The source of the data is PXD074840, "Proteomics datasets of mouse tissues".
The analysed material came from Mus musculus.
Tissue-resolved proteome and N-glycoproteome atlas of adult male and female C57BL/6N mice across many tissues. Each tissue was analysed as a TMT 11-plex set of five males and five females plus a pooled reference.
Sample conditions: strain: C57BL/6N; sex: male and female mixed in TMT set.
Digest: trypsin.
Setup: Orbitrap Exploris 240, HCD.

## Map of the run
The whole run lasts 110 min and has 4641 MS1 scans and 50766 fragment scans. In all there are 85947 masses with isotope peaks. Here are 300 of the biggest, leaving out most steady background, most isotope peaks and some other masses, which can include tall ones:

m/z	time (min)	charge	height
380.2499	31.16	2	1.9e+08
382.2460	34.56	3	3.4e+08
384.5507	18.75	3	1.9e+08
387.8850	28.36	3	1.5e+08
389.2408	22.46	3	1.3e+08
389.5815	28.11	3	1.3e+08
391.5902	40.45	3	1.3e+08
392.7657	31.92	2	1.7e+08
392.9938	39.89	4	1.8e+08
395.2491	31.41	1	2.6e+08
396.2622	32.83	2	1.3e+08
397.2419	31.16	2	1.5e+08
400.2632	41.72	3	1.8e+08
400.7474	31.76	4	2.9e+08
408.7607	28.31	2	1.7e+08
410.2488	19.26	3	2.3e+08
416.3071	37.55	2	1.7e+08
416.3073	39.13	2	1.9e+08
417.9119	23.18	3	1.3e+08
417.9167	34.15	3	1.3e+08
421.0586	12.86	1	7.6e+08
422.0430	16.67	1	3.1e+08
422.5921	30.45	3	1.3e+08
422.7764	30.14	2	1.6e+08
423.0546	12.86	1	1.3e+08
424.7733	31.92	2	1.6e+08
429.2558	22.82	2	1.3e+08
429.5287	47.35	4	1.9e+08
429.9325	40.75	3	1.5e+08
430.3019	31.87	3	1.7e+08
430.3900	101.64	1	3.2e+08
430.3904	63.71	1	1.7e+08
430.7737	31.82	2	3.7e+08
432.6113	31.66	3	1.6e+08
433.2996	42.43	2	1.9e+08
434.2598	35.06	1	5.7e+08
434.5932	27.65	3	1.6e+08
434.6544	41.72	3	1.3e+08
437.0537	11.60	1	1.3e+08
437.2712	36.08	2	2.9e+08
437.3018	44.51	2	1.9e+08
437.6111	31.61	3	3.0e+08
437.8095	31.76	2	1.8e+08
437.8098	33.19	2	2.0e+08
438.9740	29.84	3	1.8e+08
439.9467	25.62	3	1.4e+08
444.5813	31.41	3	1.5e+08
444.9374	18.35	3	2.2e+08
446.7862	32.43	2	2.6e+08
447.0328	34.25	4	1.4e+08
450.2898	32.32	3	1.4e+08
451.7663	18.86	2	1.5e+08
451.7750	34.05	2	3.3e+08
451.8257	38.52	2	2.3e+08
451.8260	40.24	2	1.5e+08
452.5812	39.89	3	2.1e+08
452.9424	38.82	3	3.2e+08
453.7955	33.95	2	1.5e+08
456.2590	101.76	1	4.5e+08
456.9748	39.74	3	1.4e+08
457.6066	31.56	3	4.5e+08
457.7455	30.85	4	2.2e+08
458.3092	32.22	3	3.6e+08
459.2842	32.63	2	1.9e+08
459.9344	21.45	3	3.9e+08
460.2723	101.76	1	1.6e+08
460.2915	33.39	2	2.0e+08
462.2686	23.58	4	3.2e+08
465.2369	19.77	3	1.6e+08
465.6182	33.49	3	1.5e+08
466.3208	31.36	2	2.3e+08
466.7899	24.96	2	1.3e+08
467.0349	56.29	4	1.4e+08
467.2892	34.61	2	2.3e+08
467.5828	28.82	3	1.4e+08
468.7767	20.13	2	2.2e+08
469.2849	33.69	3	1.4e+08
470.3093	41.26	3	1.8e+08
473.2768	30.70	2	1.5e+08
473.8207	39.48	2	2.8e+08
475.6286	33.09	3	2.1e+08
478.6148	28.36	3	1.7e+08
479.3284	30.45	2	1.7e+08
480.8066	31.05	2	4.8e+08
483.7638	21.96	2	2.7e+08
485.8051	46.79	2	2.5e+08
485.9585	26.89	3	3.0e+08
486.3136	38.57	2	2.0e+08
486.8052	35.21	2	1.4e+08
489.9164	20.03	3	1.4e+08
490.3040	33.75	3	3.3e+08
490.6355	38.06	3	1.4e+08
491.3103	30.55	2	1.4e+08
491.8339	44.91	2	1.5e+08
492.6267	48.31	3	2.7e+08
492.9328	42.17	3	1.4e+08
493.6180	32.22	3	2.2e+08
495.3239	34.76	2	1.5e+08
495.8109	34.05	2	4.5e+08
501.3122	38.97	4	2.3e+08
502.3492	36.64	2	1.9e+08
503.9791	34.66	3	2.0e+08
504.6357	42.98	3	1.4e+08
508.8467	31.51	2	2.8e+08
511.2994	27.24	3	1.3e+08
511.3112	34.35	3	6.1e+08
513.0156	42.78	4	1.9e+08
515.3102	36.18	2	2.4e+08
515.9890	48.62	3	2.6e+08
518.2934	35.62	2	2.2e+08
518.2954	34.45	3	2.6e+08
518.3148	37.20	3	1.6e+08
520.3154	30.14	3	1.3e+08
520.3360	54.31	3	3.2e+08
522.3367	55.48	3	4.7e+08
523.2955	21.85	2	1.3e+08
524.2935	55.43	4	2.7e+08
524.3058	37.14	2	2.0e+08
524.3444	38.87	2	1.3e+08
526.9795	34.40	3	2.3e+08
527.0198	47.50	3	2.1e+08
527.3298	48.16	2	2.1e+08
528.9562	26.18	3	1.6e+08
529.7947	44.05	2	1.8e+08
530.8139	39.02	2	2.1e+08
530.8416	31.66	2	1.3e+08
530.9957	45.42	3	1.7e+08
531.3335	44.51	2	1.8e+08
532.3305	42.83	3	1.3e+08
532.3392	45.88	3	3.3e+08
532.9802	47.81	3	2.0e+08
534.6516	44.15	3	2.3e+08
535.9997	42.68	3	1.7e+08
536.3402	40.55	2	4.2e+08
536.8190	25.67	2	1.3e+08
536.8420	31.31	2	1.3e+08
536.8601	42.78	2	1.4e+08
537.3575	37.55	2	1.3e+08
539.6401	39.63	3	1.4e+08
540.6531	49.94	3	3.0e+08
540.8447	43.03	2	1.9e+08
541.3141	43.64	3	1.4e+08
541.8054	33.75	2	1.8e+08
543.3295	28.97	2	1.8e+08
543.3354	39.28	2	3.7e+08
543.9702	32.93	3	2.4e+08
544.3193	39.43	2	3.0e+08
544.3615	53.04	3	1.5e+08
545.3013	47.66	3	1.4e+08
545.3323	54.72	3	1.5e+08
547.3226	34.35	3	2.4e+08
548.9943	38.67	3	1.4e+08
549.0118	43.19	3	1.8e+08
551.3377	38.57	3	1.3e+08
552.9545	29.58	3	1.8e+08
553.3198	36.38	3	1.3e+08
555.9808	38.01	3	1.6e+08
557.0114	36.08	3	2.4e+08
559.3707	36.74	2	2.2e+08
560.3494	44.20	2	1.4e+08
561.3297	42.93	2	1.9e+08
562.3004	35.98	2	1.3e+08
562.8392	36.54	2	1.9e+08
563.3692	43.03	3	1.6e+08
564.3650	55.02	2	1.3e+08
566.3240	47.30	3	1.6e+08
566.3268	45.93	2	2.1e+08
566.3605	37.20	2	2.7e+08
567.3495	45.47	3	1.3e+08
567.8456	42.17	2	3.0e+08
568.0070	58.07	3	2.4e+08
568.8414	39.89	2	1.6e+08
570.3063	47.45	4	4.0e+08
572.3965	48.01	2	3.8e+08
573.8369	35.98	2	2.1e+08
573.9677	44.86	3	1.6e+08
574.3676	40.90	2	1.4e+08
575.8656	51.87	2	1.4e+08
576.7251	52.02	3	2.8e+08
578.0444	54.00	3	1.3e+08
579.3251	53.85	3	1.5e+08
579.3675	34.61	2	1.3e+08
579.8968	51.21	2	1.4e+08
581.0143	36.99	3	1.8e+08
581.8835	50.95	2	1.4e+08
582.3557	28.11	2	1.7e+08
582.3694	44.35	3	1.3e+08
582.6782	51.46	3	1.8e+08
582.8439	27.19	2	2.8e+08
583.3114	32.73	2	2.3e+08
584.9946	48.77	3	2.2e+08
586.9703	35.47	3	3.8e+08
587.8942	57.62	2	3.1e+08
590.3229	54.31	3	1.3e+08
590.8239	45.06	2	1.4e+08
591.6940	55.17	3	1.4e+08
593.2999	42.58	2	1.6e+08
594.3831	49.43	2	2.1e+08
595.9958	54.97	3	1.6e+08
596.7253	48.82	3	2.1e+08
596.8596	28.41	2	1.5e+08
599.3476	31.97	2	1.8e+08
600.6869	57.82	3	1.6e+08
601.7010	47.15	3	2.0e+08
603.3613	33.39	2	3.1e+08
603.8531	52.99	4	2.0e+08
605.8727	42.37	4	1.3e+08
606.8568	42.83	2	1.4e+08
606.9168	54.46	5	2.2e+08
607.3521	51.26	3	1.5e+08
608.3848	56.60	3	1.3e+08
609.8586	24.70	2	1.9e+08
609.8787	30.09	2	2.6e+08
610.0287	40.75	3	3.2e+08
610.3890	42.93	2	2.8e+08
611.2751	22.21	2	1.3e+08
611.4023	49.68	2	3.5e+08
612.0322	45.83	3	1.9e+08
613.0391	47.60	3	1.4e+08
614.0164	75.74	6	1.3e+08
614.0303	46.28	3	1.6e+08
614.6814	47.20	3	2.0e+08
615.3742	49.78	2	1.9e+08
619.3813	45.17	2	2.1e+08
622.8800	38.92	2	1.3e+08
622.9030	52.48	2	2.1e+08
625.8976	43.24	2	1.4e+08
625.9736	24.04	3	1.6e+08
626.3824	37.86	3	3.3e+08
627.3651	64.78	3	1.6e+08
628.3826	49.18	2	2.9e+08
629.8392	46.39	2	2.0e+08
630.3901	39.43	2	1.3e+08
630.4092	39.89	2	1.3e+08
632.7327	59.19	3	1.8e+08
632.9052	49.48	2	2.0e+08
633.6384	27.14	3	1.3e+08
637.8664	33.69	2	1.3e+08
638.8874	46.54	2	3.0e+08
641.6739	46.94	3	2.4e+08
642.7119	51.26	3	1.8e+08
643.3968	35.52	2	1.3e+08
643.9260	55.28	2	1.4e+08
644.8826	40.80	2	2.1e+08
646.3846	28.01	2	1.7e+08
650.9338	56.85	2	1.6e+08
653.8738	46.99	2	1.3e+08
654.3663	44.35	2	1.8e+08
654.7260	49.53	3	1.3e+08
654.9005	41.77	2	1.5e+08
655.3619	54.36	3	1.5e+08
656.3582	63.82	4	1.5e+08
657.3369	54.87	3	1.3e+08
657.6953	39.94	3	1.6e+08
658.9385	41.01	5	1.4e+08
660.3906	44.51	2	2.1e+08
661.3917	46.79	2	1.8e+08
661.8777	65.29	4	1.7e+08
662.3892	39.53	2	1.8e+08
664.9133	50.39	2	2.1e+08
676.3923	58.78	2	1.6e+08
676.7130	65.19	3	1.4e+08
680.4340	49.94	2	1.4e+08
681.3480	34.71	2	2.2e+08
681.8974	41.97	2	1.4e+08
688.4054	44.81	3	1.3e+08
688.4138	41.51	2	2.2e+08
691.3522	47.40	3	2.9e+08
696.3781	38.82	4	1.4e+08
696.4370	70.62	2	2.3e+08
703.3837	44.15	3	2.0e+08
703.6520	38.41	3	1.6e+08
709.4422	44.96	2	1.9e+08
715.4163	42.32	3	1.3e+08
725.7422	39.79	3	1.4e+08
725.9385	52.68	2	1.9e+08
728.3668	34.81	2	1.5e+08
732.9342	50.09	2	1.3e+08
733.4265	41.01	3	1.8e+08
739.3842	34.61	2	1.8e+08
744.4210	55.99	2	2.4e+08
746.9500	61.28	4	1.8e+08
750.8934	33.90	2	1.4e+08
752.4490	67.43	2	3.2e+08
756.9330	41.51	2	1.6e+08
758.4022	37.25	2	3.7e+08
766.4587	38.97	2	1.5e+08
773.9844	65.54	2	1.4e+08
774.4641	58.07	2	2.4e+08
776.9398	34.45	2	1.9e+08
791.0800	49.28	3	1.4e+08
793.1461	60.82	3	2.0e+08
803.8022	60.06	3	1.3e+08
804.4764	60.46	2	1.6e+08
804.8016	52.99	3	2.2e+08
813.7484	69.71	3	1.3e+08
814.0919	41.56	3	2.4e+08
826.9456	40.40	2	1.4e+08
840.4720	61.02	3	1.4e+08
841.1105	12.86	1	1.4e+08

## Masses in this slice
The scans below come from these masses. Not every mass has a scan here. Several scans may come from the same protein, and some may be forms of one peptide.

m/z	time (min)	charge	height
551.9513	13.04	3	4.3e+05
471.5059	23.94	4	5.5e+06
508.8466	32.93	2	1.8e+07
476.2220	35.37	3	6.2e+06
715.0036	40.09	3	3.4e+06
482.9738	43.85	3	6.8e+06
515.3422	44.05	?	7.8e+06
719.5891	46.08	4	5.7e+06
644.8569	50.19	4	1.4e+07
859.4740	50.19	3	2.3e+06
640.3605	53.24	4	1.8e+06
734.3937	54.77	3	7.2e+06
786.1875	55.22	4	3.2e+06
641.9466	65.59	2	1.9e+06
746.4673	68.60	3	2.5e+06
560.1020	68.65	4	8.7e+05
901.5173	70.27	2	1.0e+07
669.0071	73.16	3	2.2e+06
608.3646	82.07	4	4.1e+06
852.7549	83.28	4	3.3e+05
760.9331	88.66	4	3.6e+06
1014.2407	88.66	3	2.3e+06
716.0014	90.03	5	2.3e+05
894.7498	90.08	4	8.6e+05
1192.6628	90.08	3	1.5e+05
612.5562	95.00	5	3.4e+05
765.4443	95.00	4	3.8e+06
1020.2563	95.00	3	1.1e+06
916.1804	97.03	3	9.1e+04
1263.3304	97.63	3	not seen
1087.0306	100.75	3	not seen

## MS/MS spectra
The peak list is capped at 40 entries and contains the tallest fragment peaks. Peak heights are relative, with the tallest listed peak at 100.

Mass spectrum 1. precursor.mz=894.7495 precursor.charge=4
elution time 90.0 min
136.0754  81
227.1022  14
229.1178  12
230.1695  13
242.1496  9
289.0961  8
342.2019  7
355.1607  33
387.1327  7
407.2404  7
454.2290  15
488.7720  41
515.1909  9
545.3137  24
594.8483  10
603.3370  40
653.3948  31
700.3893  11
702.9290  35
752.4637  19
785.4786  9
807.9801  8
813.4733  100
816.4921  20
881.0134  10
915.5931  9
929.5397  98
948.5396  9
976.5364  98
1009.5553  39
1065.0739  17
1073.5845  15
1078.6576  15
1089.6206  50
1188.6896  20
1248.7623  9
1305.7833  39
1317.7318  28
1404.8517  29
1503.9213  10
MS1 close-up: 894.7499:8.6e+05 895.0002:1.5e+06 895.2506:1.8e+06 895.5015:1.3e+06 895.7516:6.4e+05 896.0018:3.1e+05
Sequence: [+229.1629]-LMEPIYLVEIQC[+57.0215]PEQVVGGIYGVLNRK[+229.1629]
How sure: 0.99
Runners-up: none close
From: Elongation factor 2 (Eef2, P58252)
Assignments:
m/z 136.0754: immonium Y
m/z 227.1022: internal-EP
m/z 229.1178: internal-VE
m/z 230.1695: whole tag
m/z 242.1496: internal-IQ
m/z 289.0961: internal-QC[+57.0215]
m/z 342.2019: internal-LVE
m/z 355.1607: internal-PEQ
m/z 387.1327: internal-C[+57.0215]PE
m/z 454.2290: internal-PEQV
m/z 515.1909: internal-QC[+57.0215]PE
m/z 603.3370: b3
m/z 653.3948: y10(2+)
m/z 700.3893: b4
m/z 702.9290: y11(2+)
m/z 752.4637: y12(2+)
m/z 785.4786: a5
m/z 807.9801: y13-NH3(2+)
m/z 813.4733: b5
m/z 816.4921: y13(2+)
m/z 881.0134: y14(2+)
m/z 915.5931: y6
m/z 929.5397: y15(2+)
m/z 948.5396: a6
m/z 976.5364: b6
m/z 1009.5553: y16(2+)
m/z 1065.0739: y17-NH3(2+)
m/z 1073.5845: y17(2+)
m/z 1078.6576: y7
m/z 1089.6206: b7
m/z 1188.6896: b8
m/z 1248.7623: y9
m/z 1305.7833: y10
m/z 1317.7318: b9
m/z 1404.8517: y11
m/z 1503.9213: y12

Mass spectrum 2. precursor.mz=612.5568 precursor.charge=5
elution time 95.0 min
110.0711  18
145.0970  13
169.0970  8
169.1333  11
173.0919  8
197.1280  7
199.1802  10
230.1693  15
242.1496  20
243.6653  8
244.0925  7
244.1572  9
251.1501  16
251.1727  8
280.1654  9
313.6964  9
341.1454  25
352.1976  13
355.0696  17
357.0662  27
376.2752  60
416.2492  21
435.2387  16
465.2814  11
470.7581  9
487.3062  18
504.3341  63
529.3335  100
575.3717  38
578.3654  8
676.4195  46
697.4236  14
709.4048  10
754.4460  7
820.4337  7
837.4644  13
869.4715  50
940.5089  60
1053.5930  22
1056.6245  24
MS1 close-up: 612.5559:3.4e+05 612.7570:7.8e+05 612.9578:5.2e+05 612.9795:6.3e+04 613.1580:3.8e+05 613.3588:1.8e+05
Sequence: [+229.1629]-WLPAGDALLQMITIHLPSPVTAQK[+229.1629]
How sure: 0.99
Runners-up: none close
From: Elongation factor 2 (Eef2, P58252)
Assignments:
m/z 110.0711: immonium H
m/z 145.0970: internal-TA-CO
m/z 169.0970: internal-PA
m/z 169.1333: internal-PV-CO
m/z 173.0919: internal-TA
m/z 197.1280: internal-PV
m/z 230.1693: whole tag
m/z 242.1496: internal-LQ
m/z 244.0925: internal-AGD
m/z 244.1572: y2-NH3(2+)
m/z 251.1501: internal-IH
m/z 341.1454: internal-PAGD
m/z 352.1976: internal-TIH
m/z 376.2752: y1
m/z 416.2492: b1
m/z 465.2814: internal-ITIH
m/z 487.3062: y2-NH3
m/z 504.3341: y2
m/z 529.3335: b2
m/z 575.3717: y3
m/z 676.4195: y4
m/z 697.4236: b4
m/z 754.4460: b5
m/z 869.4715: b6
m/z 940.5089: b7
m/z 1053.5930: b8
m/z 1056.6245: y8

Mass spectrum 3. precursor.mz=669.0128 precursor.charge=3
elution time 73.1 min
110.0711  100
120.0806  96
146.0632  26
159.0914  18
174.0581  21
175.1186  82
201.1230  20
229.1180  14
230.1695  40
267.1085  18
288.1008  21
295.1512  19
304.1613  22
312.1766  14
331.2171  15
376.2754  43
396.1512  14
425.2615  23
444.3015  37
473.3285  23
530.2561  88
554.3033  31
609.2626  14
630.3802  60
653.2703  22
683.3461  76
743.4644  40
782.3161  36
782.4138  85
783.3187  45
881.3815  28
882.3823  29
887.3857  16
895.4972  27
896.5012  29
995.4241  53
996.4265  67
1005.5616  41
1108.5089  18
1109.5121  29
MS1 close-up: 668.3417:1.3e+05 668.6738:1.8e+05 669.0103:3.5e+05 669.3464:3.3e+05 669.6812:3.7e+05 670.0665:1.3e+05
Sequence: [+229.1629]-TLWLFDINQDPEER
How sure: 0.99
Runners-up: none close
From: Arylsulfatase B (Arsb, P50429)
Assignments:
m/z 120.0806: immonium F
m/z 159.0914: immonium W
m/z 175.1186: y1
m/z 230.1695: whole tag
m/z 304.1613: y2
m/z 331.2171: b1
m/z 444.3015: b2
m/z 530.2561: y4
m/z 630.3802: b3
m/z 743.4644: b4
m/z 887.3857: y7
m/z 1005.5616: b6

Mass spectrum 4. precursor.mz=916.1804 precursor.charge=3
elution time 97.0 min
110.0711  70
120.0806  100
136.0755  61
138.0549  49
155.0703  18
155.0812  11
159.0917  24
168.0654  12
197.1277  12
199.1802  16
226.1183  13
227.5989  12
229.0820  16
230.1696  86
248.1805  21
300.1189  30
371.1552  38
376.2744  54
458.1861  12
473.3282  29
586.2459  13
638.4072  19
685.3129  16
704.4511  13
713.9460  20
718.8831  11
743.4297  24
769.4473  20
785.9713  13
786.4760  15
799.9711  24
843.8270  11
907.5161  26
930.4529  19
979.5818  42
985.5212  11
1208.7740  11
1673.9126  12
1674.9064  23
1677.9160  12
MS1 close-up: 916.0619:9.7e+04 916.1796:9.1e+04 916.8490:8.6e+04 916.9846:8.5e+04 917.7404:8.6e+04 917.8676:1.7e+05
Sequence: [+42.0106]-ADAASQVLLGSGLTILSQPLMYVK[+229.1629]
How sure: 0.90
Runners-up: none close
From: Mitochondrial carrier homolog 2 (Mtch2, Q791V5)
Assignments:
m/z 136.0755: immonium Y
m/z 229.0820: b2
m/z 230.1696: whole tag
m/z 300.1189: b3
m/z 371.1552: b4
m/z 376.2744: y1
m/z 458.1861: b5
m/z 586.2459: b6
m/z 638.4072: y3
m/z 685.3129: b7
m/z 769.4473: y4
m/z 979.5818: y6

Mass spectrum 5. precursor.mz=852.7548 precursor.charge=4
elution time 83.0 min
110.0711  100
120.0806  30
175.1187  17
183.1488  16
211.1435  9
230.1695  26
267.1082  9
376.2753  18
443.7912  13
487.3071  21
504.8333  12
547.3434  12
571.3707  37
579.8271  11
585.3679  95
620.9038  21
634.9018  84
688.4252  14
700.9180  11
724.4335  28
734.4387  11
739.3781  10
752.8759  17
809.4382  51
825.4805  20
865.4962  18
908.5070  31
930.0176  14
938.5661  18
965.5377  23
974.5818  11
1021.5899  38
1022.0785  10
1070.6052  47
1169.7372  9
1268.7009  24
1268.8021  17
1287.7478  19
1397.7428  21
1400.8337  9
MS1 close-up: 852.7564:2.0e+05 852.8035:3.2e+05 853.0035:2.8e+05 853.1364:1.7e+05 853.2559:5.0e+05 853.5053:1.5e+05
Sequence: [+229.1629]-GLK[+229.1629]ESPVVPLAESELLAEILEEARK[+229.1629]
How sure: 0.99
Runners-up: none close
From: Trans-1,2-dihydrobenzene-1,2-diol dehydrogenase (Dhdh, Q9DBB8)
Assignments:
m/z 183.1488: internal-PL-CO
m/z 211.1435: internal-PL
m/z 230.1695: whole tag
m/z 376.2753: y1
m/z 443.7912: b4(2+)
m/z 487.3071: b5(2+)
m/z 585.3679: b7(2+)
m/z 634.9018: b8(2+)
m/z 700.9180: y10(2+)
m/z 865.4962: y13(2+)
m/z 930.0176: y14(2+)
m/z 965.5377: y15(2+)
m/z 974.5818: y6
m/z 1022.0785: y16(2+)
m/z 1070.6052: y17(2+)
m/z 1169.7372: b7
m/z 1268.8021: b8
m/z 1287.7478: y9
m/z 1400.8337: y10
Another precursor seems to contribute: [+229.1629]-AFVFDVLHEGC[+57.0215]LITPPELLR (3+), giving y1 175.1187, b3 547.3434, y6 724.4335, b5 809.4382, y7 825.4805, b6 908.5070, y8 938.5661, b7 1021.5899, y11 1268.7009, y12 1397.7428

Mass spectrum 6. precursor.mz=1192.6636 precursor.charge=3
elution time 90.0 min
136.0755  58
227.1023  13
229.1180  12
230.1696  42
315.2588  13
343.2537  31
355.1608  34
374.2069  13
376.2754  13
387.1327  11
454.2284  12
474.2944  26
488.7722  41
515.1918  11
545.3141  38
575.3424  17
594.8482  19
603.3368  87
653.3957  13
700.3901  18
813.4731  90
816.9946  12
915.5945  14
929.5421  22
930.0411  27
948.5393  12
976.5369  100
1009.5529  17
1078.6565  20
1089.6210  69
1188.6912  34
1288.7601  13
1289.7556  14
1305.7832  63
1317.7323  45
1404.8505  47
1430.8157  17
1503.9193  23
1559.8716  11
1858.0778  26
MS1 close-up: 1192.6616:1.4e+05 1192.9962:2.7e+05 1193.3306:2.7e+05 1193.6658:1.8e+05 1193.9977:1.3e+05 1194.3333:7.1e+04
Same neutral mass as scan 1, in a different charge state and at about the same time. Recurring here: scan 1's y6, y7, y10, y10(2+), y11, y12, y15(2+) and y16(2+).
Sequence: [+229.1629]-LMEPIYLVEIQC[+57.0215]PEQVVGGIYGVLNRK[+229.1629]
How sure: 0.99
Runners-up: none close
From: Elongation factor 2 (Eef2, P58252)
Assignments:
m/z 136.0755: immonium Y
m/z 227.1023: internal-EP
m/z 229.1180: internal-VE
m/z 230.1696: whole tag
m/z 315.2588: a1
m/z 343.2537: b1
m/z 355.1608: internal-PEQ
m/z 374.2069: internal-PIY
m/z 376.2754: y1
m/z 387.1327: internal-C[+57.0215]PE
m/z 454.2284: internal-PEQV
m/z 474.2944: b2
m/z 515.1918: internal-QC[+57.0215]PE
m/z 575.3424: a3
m/z 603.3368: b3
m/z 653.3957: y10(2+)
m/z 700.3901: b4
m/z 813.4731: b5
m/z 915.5945: y6
m/z 929.5421: y15(2+)
m/z 930.0411: y15(2+) iso1
m/z 948.5393: a6
m/z 976.5369: b6
m/z 1009.5529: y16(2+)
m/z 1078.6565: y7
m/z 1089.6210: b7
m/z 1188.6912: b8
m/z 1288.7601: y10-NH3
m/z 1289.7556: y10-NH3 iso1
m/z 1305.7832: y10
m/z 1317.7323: b9
m/z 1404.8505: y11
m/z 1430.8157: b10
m/z 1503.9193: y12
m/z 1858.0778: y15

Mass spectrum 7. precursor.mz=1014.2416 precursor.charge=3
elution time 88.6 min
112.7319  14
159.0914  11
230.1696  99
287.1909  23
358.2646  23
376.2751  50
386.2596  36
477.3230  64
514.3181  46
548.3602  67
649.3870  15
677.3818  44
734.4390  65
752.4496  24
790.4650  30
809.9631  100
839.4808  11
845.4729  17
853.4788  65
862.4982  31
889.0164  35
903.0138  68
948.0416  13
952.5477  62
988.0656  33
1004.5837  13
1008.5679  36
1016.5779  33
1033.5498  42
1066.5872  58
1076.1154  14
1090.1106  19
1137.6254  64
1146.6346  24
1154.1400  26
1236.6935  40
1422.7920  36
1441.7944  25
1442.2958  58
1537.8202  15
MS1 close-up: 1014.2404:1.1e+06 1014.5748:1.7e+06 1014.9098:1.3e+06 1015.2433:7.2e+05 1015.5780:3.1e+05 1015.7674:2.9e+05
Sequence: [+229.1629]-GVQYLNEIK[+229.1629]DSVVAGFQWATK[+229.1629]
How sure: 0.99
Runners-up: none close
From: Elongation factor 2 (Eef2, P58252)
Assignments:
m/z 159.0914: immonium W
m/z 230.1696: whole tag
m/z 287.1909: b1
m/z 358.2646: a2
m/z 376.2751: y1
m/z 386.2596: b2
m/z 477.3230: y2
m/z 514.3181: b3
m/z 548.3602: y3
m/z 649.3870: a4
m/z 677.3818: b4
m/z 734.4390: y4
m/z 752.4496: b9(2+)
m/z 790.4650: b5
m/z 809.9631: b10(2+)
m/z 845.4729: y5-NH3
m/z 853.4788: b11(2+)
m/z 862.4982: y5
m/z 903.0138: b12(2+)
m/z 948.0416: y13(2+)
m/z 952.5477: b13(2+)
m/z 988.0656: b14(2+)
m/z 1004.5837: y14(2+)
m/z 1008.5679: precursor-NH3(3+)
m/z 1016.5779: b15(2+)
m/z 1033.5498: b7
m/z 1066.5872: y7
m/z 1090.1106: b16(2+)
m/z 1137.6254: y8
m/z 1146.6346: b8
m/z 1154.1400: b17(2+)
m/z 1236.6935: y9
m/z 1422.7920: y11
m/z 1537.8202: y12

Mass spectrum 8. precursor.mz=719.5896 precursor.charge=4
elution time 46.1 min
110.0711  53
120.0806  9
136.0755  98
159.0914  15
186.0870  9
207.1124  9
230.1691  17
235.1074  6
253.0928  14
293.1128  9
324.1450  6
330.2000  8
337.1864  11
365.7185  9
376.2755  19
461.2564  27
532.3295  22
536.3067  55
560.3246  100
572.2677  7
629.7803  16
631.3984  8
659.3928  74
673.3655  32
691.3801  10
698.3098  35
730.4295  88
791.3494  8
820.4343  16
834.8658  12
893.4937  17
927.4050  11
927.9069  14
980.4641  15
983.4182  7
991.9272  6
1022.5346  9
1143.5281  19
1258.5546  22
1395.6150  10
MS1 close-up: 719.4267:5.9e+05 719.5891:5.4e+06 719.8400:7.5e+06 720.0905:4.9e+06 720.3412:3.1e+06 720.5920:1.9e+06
Sequence: [+229.1629]-GSSVVAYEGQSWHDYC[+57.0215]FHC[+57.0215]K[+229.1629]
How sure: 0.99
Runners-up: none close
From: Four and a half LIM domains protein 1 (Fhl1, P97447)
Assignments:
m/z 110.0711: immonium H
m/z 120.0806: immonium F
m/z 136.0755: immonium Y
m/z 159.0914: immonium W
m/z 186.0870: internal-GQ
m/z 207.1124: internal-AY-CO
m/z 230.1691: whole tag
m/z 235.1074: internal-AY
m/z 253.0928: internal-HD
m/z 293.1128: internal-YE
m/z 324.1450: internal-WH
m/z 337.1864: y3(2+)
m/z 376.2755: y1
m/z 461.2564: b3
m/z 532.3295: a4
m/z 536.3067: y2
m/z 560.3246: b4
m/z 572.2677: y6(2+)
m/z 629.7803: y7(2+)
m/z 631.3984: a5
m/z 659.3928: b5
m/z 673.3655: y3
m/z 698.3098: y8(2+)
m/z 730.4295: b6
m/z 791.3494: y9(2+)
m/z 820.4343: y4
m/z 834.8658: y10(2+)
m/z 893.4937: b7
m/z 927.4050: y12(2+)
m/z 927.9069: y12(2+) iso1
m/z 980.4641: y5
m/z 983.4182: y13-NH3(2+)
m/z 991.9272: y13(2+)
m/z 1022.5346: b8
m/z 1143.5281: y6
m/z 1258.5546: y7
m/z 1395.6150: y8

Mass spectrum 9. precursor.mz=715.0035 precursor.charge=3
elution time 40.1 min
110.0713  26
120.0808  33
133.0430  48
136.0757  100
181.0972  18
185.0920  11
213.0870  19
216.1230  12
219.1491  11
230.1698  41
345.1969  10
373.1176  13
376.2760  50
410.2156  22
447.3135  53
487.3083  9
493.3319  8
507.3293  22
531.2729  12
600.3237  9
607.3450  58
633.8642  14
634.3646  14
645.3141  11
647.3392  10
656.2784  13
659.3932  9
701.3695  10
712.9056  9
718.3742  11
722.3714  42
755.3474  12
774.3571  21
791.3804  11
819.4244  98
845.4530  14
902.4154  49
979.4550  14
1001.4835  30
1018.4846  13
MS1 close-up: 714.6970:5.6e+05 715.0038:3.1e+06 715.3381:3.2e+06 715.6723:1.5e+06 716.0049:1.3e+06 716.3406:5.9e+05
Sequence: FVFHNEQVYC[+57.0215]PDC[+57.0215]AK[+229.1629]
How sure: 0.99
Runners-up: none close
From: Four and a half LIM domains protein 1 (Fhl1, P97447)
Assignments:
m/z 110.0713: immonium H
m/z 120.0808: immonium F
m/z 133.0430: immonium C(cam)
m/z 136.0757: immonium Y
m/z 185.0920: internal-PD-CO
m/z 213.0870: internal-PD
m/z 219.1491: a2
m/z 230.1698: whole tag
m/z 373.1176: internal-C[+57.0215]PD
m/z 376.2760: y1
m/z 410.2156: y5(2+)
m/z 447.3135: y2
m/z 531.2729: b4
m/z 607.3450: y3
m/z 645.3141: b5
m/z 722.3714: y4
m/z 774.3571: b6
m/z 819.4244: y5
m/z 902.4154: b7
m/z 979.4550: y6
m/z 1001.4835: b8

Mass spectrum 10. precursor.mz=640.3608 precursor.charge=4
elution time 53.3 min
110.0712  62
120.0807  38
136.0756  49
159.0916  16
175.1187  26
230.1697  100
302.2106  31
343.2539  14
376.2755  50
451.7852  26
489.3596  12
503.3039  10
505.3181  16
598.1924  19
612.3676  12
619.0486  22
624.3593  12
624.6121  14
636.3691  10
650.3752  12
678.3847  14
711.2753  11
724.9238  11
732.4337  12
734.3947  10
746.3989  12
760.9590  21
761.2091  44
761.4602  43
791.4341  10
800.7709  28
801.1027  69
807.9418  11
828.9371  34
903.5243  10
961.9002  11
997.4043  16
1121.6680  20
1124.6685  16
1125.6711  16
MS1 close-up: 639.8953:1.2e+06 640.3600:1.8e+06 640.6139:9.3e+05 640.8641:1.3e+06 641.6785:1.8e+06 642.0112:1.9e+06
Sequence: [+229.1629]-YLAEK[+229.1629]YEWDVAEARK[+229.1629]
How sure: 0.90
Runners-up: none close
From: Elongation factor 2 (Eef2, P58252)
Assignments:
m/z 136.0756: immonium Y
m/z 159.0916: immonium W
m/z 230.1697: whole tag
m/z 302.2106: y3(2+)
m/z 376.2755: y1
m/z 451.7852: y6(2+)
m/z 650.3752: internal-EK[+229.1629]Y
m/z 678.3847: b7(2+)
m/z 828.9371: b9(2+)

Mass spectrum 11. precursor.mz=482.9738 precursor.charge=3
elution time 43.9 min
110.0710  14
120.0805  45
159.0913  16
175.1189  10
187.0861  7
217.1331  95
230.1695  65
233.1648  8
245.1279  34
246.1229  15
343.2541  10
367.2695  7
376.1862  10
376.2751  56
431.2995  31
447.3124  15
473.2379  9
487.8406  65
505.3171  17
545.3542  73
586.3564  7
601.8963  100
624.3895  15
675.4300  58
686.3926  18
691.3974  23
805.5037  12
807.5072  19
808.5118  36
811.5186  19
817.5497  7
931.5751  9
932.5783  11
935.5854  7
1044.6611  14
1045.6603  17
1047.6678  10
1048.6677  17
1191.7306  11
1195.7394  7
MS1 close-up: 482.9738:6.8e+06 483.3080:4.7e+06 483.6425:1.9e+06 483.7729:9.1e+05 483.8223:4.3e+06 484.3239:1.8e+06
Sequence: PFLDIQK[+229.1629]K[+229.1629]
How sure: 0.99
Runners-up: none close
From: NADH dehydrogenase [ubiquinone] iron-sulfur protein 5 (Ndufs5, Q99LY9)
Assignments:
m/z 120.0805: immonium F
m/z 217.1331: a2
m/z 230.1695: whole tag
m/z 245.1279: b2
m/z 367.2695: y2(2+)
m/z 376.1862: internal-FLD
m/z 376.2751: y1
m/z 431.2995: y3(2+)
m/z 473.2379: b4
m/z 487.8406: y4(2+)
m/z 545.3542: y5(2+)
m/z 601.8963: y6(2+)
m/z 675.4300: y7(2+)

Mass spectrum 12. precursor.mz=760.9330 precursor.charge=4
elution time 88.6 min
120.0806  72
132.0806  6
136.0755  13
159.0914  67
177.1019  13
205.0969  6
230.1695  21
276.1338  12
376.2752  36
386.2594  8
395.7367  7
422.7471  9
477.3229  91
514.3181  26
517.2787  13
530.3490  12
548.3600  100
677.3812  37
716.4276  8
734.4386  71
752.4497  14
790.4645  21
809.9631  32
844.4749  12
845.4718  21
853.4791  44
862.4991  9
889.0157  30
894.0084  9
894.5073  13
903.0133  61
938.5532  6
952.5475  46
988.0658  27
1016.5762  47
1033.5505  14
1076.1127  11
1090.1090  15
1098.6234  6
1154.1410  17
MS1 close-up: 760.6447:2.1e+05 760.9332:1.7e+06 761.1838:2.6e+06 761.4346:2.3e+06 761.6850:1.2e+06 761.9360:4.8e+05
Same neutral mass as scan 7, at another charge and at about the same time. Recurring here: that scan's b15(2+), b16(2+), b17(2+), y1, y2, y3, y4 and y5.
Sequence: [+229.1629]-GVQYLNEIK[+229.1629]DSVVAGFQWATK[+229.1629]
How sure: 0.99
Runners-up: none close
From: Elongation factor 2 (Eef2, P58252)
Assignments:
m/z 120.0806: immonium F
m/z 136.0755: immonium Y
m/z 159.0914: immonium W
m/z 177.1019: internal-GF-CO
m/z 205.0969: internal-GF
m/z 230.1695: whole tag
m/z 276.1338: internal-FQ
m/z 376.2752: y1
m/z 386.2594: b2
m/z 422.7471: y5-H2O(2+)
m/z 477.3229: y2
m/z 514.3181: b3
m/z 530.3490: y3-H2O
m/z 548.3600: y3
m/z 677.3812: b4
m/z 716.4276: y4-H2O
m/z 734.4386: y4
m/z 752.4497: b9(2+)
m/z 790.4645: b5
m/z 809.9631: b10(2+)
m/z 845.4718: y5-NH3
m/z 853.4791: b11(2+)
m/z 862.4991: y5
m/z 894.0084: b12-H2O(2+)
m/z 894.5073: b12-NH3(2+)
m/z 903.0133: b12(2+)
m/z 952.5475: b13(2+)
m/z 988.0658: b14(2+)
m/z 1016.5762: b15(2+)
m/z 1033.5505: b7
m/z 1090.1090: b16(2+)
m/z 1154.1410: b17(2+)

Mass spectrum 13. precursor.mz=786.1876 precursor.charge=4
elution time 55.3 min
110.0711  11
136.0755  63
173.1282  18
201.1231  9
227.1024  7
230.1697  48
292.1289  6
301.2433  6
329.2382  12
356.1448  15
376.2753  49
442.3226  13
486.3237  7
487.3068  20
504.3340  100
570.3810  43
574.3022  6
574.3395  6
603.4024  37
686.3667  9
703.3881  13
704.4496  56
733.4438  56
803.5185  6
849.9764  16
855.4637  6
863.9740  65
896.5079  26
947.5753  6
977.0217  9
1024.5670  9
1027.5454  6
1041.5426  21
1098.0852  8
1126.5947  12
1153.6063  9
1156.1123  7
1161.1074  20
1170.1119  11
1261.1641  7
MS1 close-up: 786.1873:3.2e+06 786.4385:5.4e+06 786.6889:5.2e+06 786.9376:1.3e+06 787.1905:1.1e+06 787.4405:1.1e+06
Sequence: [+229.1629]-VLQYYQESEK[+229.1629]PEELGSVTVQK[+229.1629]
How sure: 0.99
Runners-up: none close
From: Mitochondrial carrier homolog 2 (Mtch2, Q791V5)
Assignments:
m/z 136.0755: immonium Y
m/z 173.1282: internal-VT-CO
m/z 201.1231: internal-VT
m/z 227.1024: internal-PE
m/z 230.1697: whole tag
m/z 292.1289: internal-QY
m/z 301.2433: a1
m/z 329.2382: b1
m/z 356.1448: internal-PEE
m/z 376.2753: y1
m/z 442.3226: b2
m/z 486.3237: y2-H2O
m/z 487.3068: y2-NH3
m/z 504.3340: y2
m/z 570.3810: b3
m/z 574.3395: internal-SEK[+229.1629]
m/z 603.4024: y3
m/z 704.4496: y4
m/z 733.4438: b4
m/z 803.5185: y5
m/z 855.4637: b10-NH3(2+)
m/z 863.9740: b10(2+)
m/z 896.5079: b5
m/z 947.5753: y7
m/z 977.0217: b12(2+)
m/z 1024.5670: b6
m/z 1041.5426: b13(2+)
m/z 1098.0852: b14(2+)
m/z 1126.5947: b15(2+)
m/z 1153.6063: b7
m/z 1161.1074: b16-H2O(2+)
m/z 1170.1119: b16(2+)
m/z 1261.1641: b18-H2O(2+)

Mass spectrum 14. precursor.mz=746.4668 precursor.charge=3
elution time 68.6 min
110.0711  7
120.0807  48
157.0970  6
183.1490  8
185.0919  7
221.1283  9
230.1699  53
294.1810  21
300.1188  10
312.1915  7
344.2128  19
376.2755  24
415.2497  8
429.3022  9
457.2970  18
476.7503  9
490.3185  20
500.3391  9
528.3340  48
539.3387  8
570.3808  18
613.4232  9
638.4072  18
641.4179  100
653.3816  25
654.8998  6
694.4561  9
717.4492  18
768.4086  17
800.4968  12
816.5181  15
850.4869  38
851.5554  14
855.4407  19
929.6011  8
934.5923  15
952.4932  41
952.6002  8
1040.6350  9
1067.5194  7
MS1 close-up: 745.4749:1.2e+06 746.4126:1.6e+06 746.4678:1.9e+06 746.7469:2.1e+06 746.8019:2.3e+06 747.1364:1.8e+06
Sequence: [+229.1629]-NILFVITK[+229.1629]PDVYK[+229.1629]
How sure: 0.99
Runners-up: none close
From: Nascent polypeptide-associated complex subunit alpha (Naca, Q60817)
Assignments:
m/z 120.0807: immonium F
m/z 230.1699: whole tag
m/z 344.2128: b1
m/z 376.2755: y1
m/z 429.3022: a2
m/z 457.2970: b2
m/z 539.3387: y2
m/z 570.3808: b3
m/z 638.4072: y3
m/z 654.8998: y7(2+)
m/z 694.4561: b8(2+)
m/z 717.4492: b4
m/z 800.4968: b10(2+)
m/z 816.5181: b5
m/z 850.4869: y5
m/z 929.6011: b6
Another precursor seems to contribute: [+229.1629]-QGLLPLTFADPSDYNK[+229.1629] (3+), giving b2 415.2497, y2 490.3185, b3 528.3340, b4 641.4179, y3 653.3816, y4 768.4086, b6 851.5554, y5 855.4407, y6 952.4932, b7 952.6002, y7 1067.5194

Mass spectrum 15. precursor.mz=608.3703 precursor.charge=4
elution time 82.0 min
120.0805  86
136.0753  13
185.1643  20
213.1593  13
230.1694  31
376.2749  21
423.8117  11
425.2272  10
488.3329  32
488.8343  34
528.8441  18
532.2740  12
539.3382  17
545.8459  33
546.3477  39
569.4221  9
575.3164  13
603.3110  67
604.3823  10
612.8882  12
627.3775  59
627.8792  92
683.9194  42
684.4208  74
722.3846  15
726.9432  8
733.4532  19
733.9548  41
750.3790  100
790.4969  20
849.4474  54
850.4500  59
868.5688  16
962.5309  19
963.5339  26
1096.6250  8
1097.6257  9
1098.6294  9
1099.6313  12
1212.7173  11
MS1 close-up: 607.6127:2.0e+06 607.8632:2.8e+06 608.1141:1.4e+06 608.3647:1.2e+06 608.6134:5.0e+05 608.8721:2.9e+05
Sequence: [+229.1629]-GLK[+229.1629]EGIPALDNFLDK[+229.1629]L
How sure: 0.90
Runners-up: none close
From: Elongation factor 2 (Eef2, P58252)
Assignments:
m/z 120.0805: immonium F
m/z 230.1694: whole tag
m/z 528.8441: b6(2+)
m/z 604.3823: y3
m/z 612.8882: b8(2+)
m/z 726.9432: b10(2+)
m/z 868.5688: b4-H2O
Another precursor seems to contribute: [+229.1629]-GMGGAFVLVLYDEIK[+229.1629]K[+229.1629] (4+), giving y1 376.2749, b4 532.2740, b5 603.3110, b6 750.3790, b7 849.4474, b8 962.5309

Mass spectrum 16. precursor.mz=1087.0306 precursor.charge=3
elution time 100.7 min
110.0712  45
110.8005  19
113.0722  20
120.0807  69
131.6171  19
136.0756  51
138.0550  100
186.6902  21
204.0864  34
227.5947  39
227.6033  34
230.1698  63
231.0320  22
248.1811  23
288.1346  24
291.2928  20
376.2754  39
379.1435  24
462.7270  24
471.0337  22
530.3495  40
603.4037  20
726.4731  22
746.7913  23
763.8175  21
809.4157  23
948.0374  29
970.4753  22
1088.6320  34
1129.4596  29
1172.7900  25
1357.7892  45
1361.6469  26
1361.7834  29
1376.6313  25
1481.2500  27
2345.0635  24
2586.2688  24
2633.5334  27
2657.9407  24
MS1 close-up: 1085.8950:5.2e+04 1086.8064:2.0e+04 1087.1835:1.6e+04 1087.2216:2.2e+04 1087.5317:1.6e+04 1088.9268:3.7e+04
Sequence: no peptide assigned

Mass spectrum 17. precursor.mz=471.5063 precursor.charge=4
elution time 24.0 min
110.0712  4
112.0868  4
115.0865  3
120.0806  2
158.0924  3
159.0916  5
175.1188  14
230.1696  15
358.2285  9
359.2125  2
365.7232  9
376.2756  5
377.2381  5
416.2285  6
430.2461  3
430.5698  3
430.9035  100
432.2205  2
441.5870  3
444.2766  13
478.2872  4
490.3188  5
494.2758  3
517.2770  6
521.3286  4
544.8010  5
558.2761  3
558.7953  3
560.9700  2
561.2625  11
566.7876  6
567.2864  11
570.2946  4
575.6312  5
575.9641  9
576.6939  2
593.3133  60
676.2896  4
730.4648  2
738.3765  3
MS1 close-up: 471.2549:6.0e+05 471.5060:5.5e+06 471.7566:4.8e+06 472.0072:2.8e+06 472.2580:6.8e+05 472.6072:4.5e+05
Sequence: [+229.1629]-FTDTRK[+229.1629]DEQER
How sure: 0.99
Runners-up: none close
From: Elongation factor 2 (Eef2, P58252)
Assignments:
m/z 112.0868: immonium R-NH3
m/z 120.0806: immonium F
m/z 158.0924: y1-NH3
m/z 175.1188: y1
m/z 230.1696: whole tag
m/z 377.2381: b1
m/z 430.9035: y8(3+)
m/z 432.2205: y3
m/z 441.5870: b7(3+)
m/z 478.2872: b2
m/z 517.2770: y6(2+)
m/z 561.2625: y4
m/z 593.3133: b3
m/z 676.2896: y5

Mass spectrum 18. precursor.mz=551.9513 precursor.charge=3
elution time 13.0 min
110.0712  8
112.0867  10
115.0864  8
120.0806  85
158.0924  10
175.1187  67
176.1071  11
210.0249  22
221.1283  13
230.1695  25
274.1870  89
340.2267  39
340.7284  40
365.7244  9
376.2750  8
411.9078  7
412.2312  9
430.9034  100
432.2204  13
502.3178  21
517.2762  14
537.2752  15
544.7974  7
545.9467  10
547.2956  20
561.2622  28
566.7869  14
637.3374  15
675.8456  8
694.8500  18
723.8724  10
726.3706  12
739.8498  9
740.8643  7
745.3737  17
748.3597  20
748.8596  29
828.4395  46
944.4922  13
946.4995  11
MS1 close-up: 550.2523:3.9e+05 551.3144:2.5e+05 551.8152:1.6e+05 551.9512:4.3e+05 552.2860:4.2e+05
Relative to scan 17, this peptide measures about 229.16 Da lighter. The peaks in common include scan 17's y1, y3, y4, y6(2+) and y8(3+).
Sequence: FTDTRK[+229.1629]DEQER
How sure: 0.99
Runners-up: none close
From: Elongation factor 2 (Eef2, P58252)
Assignments:
m/z 112.0867: immonium R-NH3
m/z 120.0806: immonium F
m/z 158.0924: y1-NH3
m/z 175.1187: y1
m/z 221.1283: a2
m/z 230.1695: whole tag
m/z 430.9034: y8(3+)
m/z 432.2204: y3
m/z 517.2762: y6(2+)
m/z 545.9467: precursor-H2O(3+)
m/z 547.2956: b7(2+)
m/z 561.2622: y4
m/z 637.3374: y8-NH3(2+)
m/z 675.8456: b9(2+)
m/z 694.8500: y9-NH3(2+)
m/z 745.3737: y10-NH3(2+)

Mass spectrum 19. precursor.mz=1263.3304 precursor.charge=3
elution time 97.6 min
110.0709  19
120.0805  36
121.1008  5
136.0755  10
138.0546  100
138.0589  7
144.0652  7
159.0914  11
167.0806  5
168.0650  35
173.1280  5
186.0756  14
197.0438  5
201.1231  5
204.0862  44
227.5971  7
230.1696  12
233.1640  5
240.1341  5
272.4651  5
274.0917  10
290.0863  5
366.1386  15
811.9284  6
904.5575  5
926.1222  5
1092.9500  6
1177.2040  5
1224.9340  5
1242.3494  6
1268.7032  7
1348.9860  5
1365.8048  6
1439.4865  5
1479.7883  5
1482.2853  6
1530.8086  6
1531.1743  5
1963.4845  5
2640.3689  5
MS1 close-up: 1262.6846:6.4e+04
Sequence: unidentified

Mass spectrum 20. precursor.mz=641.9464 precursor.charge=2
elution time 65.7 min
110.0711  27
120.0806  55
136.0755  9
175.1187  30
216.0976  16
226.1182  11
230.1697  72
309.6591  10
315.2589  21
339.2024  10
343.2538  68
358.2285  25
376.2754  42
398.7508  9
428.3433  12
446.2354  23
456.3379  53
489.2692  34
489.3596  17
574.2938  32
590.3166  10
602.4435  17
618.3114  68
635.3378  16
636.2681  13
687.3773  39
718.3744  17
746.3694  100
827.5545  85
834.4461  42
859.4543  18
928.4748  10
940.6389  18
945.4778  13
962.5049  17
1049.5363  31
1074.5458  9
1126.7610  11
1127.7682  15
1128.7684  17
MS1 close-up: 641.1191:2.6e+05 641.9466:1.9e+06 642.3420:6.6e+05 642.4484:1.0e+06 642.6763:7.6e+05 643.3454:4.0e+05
Sequence: [+229.1629]-LLPQLLK[+229.1629]
How sure: 0.60
Runners-up: [+229.1629]-ILPQLLK[+229.1629] (0.05)
From: Arylsulfatase B (Arsb, P50429) (or a close relative), if the peptide is right
Assignments (best match):
m/z 230.1697: whole tag
m/z 315.2589: a1
m/z 339.2024: internal-LPQ
m/z 343.2538: b1
m/z 376.2754: y1
m/z 428.3433: a2
m/z 456.3379: b2
m/z 489.3596: y2
m/z 602.4435: y3
m/z 827.5545: y5
m/z 940.6389: y6

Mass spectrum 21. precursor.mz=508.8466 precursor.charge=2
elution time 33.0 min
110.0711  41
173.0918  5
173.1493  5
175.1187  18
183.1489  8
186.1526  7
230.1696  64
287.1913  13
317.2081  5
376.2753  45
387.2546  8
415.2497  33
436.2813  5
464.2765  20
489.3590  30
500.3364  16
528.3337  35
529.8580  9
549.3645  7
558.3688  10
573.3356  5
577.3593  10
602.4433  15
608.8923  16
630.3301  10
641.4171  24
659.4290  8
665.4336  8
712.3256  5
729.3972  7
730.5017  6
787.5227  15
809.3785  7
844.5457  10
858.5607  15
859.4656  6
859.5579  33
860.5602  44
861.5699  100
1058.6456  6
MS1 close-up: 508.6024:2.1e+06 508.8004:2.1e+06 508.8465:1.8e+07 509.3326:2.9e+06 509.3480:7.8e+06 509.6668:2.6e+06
Sequence: no confident match

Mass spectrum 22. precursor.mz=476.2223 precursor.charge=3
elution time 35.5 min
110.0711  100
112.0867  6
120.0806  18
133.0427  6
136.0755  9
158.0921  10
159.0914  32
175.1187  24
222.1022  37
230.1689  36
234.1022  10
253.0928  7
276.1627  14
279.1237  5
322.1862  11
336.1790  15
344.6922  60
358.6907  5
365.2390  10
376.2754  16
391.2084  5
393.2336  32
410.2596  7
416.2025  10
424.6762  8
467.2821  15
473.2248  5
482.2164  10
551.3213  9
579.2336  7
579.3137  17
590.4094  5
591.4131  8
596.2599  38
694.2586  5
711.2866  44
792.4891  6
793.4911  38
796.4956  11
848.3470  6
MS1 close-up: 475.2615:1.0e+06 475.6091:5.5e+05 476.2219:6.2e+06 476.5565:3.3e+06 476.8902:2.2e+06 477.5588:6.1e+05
Sequence: [+229.1629]-YWHDNC[+57.0215]FR
How sure: 0.99
Runners-up: none close
From: Four and a half LIM domains protein 1 (Fhl1, P97447)
Assignments:
m/z 110.0711: immonium H
m/z 112.0867: immonium R-NH3
m/z 120.0806: immonium F
m/z 133.0427: immonium C(cam)
m/z 136.0755: immonium Y
m/z 158.0921: y1-NH3
m/z 159.0914: immonium W
m/z 175.1187: y1
m/z 230.1689: whole tag
m/z 253.0928: internal-HD
m/z 322.1862: y2
m/z 358.6907: b3(2+)
m/z 365.2390: a1
m/z 393.2336: b1
m/z 416.2025: b4(2+)
m/z 424.6762: y6(2+)
m/z 473.2248: b5(2+)
m/z 482.2164: y3
m/z 551.3213: a2
m/z 579.2336: y4-NH3
m/z 579.3137: b2
m/z 596.2599: y4
m/z 694.2586: y5-NH3
m/z 711.2866: y5
m/z 848.3470: y6

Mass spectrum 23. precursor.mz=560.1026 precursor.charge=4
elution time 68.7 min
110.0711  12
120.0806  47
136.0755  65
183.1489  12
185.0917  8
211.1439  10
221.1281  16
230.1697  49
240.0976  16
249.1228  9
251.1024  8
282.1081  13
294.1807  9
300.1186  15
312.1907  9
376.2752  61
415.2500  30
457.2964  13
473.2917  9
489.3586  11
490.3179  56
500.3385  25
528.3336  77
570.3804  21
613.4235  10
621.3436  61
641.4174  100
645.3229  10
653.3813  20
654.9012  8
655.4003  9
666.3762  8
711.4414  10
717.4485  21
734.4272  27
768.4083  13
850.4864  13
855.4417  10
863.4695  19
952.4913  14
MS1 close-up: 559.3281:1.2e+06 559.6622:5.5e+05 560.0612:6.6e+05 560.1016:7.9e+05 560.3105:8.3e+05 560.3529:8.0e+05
The same neutral mass as scan 14, in a different charge state and at about the same time. The peaks in common include that scan's b2, b3, b4, y1, y5 and y7(2+).
Sequence: [+229.1629]-NILFVITK[+229.1629]PDVYK[+229.1629]
How sure: 0.99
Runners-up: none close
From: Nascent polypeptide-associated complex subunit alpha (Naca, Q60817)
Assignments:
m/z 120.0806: immonium F
m/z 136.0755: immonium Y
m/z 230.1697: whole tag
m/z 376.2752: y1
m/z 457.2964: b2
m/z 570.3804: b3
m/z 654.9012: y7(2+)
m/z 655.4003: y7(2+) iso1
m/z 711.4414: y8(2+)
m/z 717.4485: b4
m/z 850.4864: y5

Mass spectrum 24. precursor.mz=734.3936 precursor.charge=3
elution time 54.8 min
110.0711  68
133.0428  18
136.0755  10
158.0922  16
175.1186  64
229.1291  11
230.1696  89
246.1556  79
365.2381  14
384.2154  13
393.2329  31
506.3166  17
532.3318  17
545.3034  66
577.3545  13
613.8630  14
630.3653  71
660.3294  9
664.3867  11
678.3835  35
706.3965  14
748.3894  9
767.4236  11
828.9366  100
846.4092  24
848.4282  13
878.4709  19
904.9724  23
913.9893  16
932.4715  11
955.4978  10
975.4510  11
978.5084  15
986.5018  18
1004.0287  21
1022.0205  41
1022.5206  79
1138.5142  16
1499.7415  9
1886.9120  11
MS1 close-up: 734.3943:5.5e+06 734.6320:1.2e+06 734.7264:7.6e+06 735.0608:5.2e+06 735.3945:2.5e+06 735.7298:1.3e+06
Sequence: [+229.1629]-YLAEK[+229.1629]YEWDVAEAR
How sure: 0.99
Runners-up: none close
From: Elongation factor 2 (Eef2, P58252)
Assignments:
m/z 136.0755: immonium Y
m/z 158.0922: y1-NH3
m/z 175.1186: y1
m/z 229.1291: y2-NH3
m/z 230.1696: whole tag
m/z 246.1556: y2
m/z 365.2381: a1
m/z 393.2329: b1
m/z 506.3166: b2
m/z 532.3318: b5(2+)
m/z 545.3034: y5
m/z 577.3545: b3
m/z 613.8630: b6(2+)
m/z 660.3294: y6
m/z 678.3835: b7(2+)
m/z 706.3965: b4
m/z 748.3894: y10(2+)
m/z 828.9366: b9(2+)
m/z 846.4092: y7
m/z 848.4282: y12(2+)
m/z 878.4709: b10(2+)
m/z 904.9724: y13(2+)
m/z 913.9893: b11(2+)
m/z 975.4510: y8
m/z 978.5084: b12(2+)
m/z 1138.5142: y9

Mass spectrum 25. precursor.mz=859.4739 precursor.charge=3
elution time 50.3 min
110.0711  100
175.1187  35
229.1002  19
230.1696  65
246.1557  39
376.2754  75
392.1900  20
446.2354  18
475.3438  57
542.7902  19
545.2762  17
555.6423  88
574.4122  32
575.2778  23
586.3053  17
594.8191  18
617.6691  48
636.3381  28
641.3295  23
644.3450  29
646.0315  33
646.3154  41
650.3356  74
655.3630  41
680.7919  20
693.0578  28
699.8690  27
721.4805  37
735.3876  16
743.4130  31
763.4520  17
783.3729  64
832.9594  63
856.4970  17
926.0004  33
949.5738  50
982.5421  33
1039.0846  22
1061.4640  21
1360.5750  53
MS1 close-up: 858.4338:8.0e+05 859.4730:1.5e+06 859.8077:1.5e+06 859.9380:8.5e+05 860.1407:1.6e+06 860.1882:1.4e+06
Sequence: [+229.1629]-RGHVFEESQVAGTPMFVVK[+229.1629]
How sure: 0.99
Runners-up: none close
From: Elongation factor 2 (Eef2, P58252)
Assignments:
m/z 110.0711: immonium H
m/z 230.1696: whole tag
m/z 376.2754: y1
m/z 475.3438: y2
m/z 542.7902: b7(2+)
m/z 574.4122: y3
m/z 586.3053: b8(2+)
m/z 641.3295: b9-H2O(2+)
m/z 650.3356: b9(2+)
m/z 699.8690: b10(2+)
m/z 721.4805: y4
m/z 735.3876: b11(2+)
m/z 949.5738: y6
Another precursor seems to contribute: [+229.1629]-DAEVVLC[+57.0215]GGTESMSQSPYC[+57.0215]VR (3+), giving y1 175.1187, b3 545.2762, b4 644.3450, b5 743.4130, b6 856.4970

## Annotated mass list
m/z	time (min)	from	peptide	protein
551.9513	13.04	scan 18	FTDTRK[+229.1629]DEQER	Eef2
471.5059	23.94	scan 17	[+229.1629]-FTDTRK[+229.1629]DEQER	Eef2
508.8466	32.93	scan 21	unknown	-
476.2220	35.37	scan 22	[+229.1629]-YWHDNC[+57.0215]FR	Fhl1
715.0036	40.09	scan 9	FVFHNEQVYC[+57.0215]PDC[+57.0215]AK[+229.1629]	Fhl1
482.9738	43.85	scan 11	PFLDIQK[+229.1629]K[+229.1629]	Ndufs5
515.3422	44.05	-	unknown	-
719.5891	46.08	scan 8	[+229.1629]-GSSVVAYEGQSWHDYC[+57.0215]FHC[+57.0215]K[+229.1629]	Fhl1
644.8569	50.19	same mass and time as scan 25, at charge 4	[+229.1629]-RGHVFEESQVAGTPMFVVK[+229.1629]	Eef2
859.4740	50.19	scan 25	[+229.1629]-RGHVFEESQVAGTPMFVVK[+229.1629]	Eef2
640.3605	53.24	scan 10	[+229.1629]-YLAEK[+229.1629]YEWDVAEARK[+229.1629]	Eef2
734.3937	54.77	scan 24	[+229.1629]-YLAEK[+229.1629]YEWDVAEAR	Eef2
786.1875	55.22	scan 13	[+229.1629]-VLQYYQESEK[+229.1629]PEELGSVTVQK[+229.1629]	Mtch2
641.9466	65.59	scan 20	[+229.1629]-LLPQLLK[+229.1629] (uncertain)	Arsb (or a close relative), if the peptide is right
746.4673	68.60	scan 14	[+229.1629]-NILFVITK[+229.1629]PDVYK[+229.1629]	Naca
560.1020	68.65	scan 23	[+229.1629]-NILFVITK[+229.1629]PDVYK[+229.1629]	Naca
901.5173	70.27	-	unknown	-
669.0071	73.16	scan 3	[+229.1629]-TLWLFDINQDPEER	Arsb
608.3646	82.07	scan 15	[+229.1629]-GLK[+229.1629]EGIPALDNFLDK[+229.1629]L	Eef2
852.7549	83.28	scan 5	[+229.1629]-GLK[+229.1629]ESPVVPLAESELLAEILEEARK[+229.1629]	Dhdh
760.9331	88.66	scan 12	[+229.1629]-GVQYLNEIK[+229.1629]DSVVAGFQWATK[+229.1629]	Eef2
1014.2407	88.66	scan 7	[+229.1629]-GVQYLNEIK[+229.1629]DSVVAGFQWATK[+229.1629]	Eef2
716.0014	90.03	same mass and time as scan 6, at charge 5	[+229.1629]-LMEPIYLVEIQC[+57.0215]PEQVVGGIYGVLNRK[+229.1629]	Eef2
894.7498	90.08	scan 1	[+229.1629]-LMEPIYLVEIQC[+57.0215]PEQVVGGIYGVLNRK[+229.1629]	Eef2
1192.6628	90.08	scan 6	[+229.1629]-LMEPIYLVEIQC[+57.0215]PEQVVGGIYGVLNRK[+229.1629]	Eef2
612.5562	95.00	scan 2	[+229.1629]-WLPAGDALLQMITIHLPSPVTAQK[+229.1629]	Eef2
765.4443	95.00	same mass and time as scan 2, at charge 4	[+229.1629]-WLPAGDALLQMITIHLPSPVTAQK[+229.1629]	Eef2
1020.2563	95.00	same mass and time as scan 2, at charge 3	[+229.1629]-WLPAGDALLQMITIHLPSPVTAQK[+229.1629]	Eef2
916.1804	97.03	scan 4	[+42.0106]-ADAASQVLLGSGLTILSQPLMYVK[+229.1629]	Mtch2
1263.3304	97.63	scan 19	unknown	-
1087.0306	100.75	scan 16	unknown	-

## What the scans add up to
- Scans 1, 2, 6, 7, 10, 12, 15, 17, 18, 24 and 25: 8 peptides of Elongation factor 2 (Eef2, P58252). These scans cover residues 56-66, 343-366, 634-648, 668-688, 740-785 and 843-858 of its 858 residues.
- Scans 4 and 13: 2 peptides of Mitochondrial carrier homolog 2 (Mtch2, Q791V5). These scans cover residues 2-25 and 91-111 of its 303 residues.
- Scans 8, 9 and 22: 3 peptides of Four and a half LIM domains protein 1 (Fhl1, P97447). These scans cover residues 60-67, 234-253 and 264-278 of its 280 residues.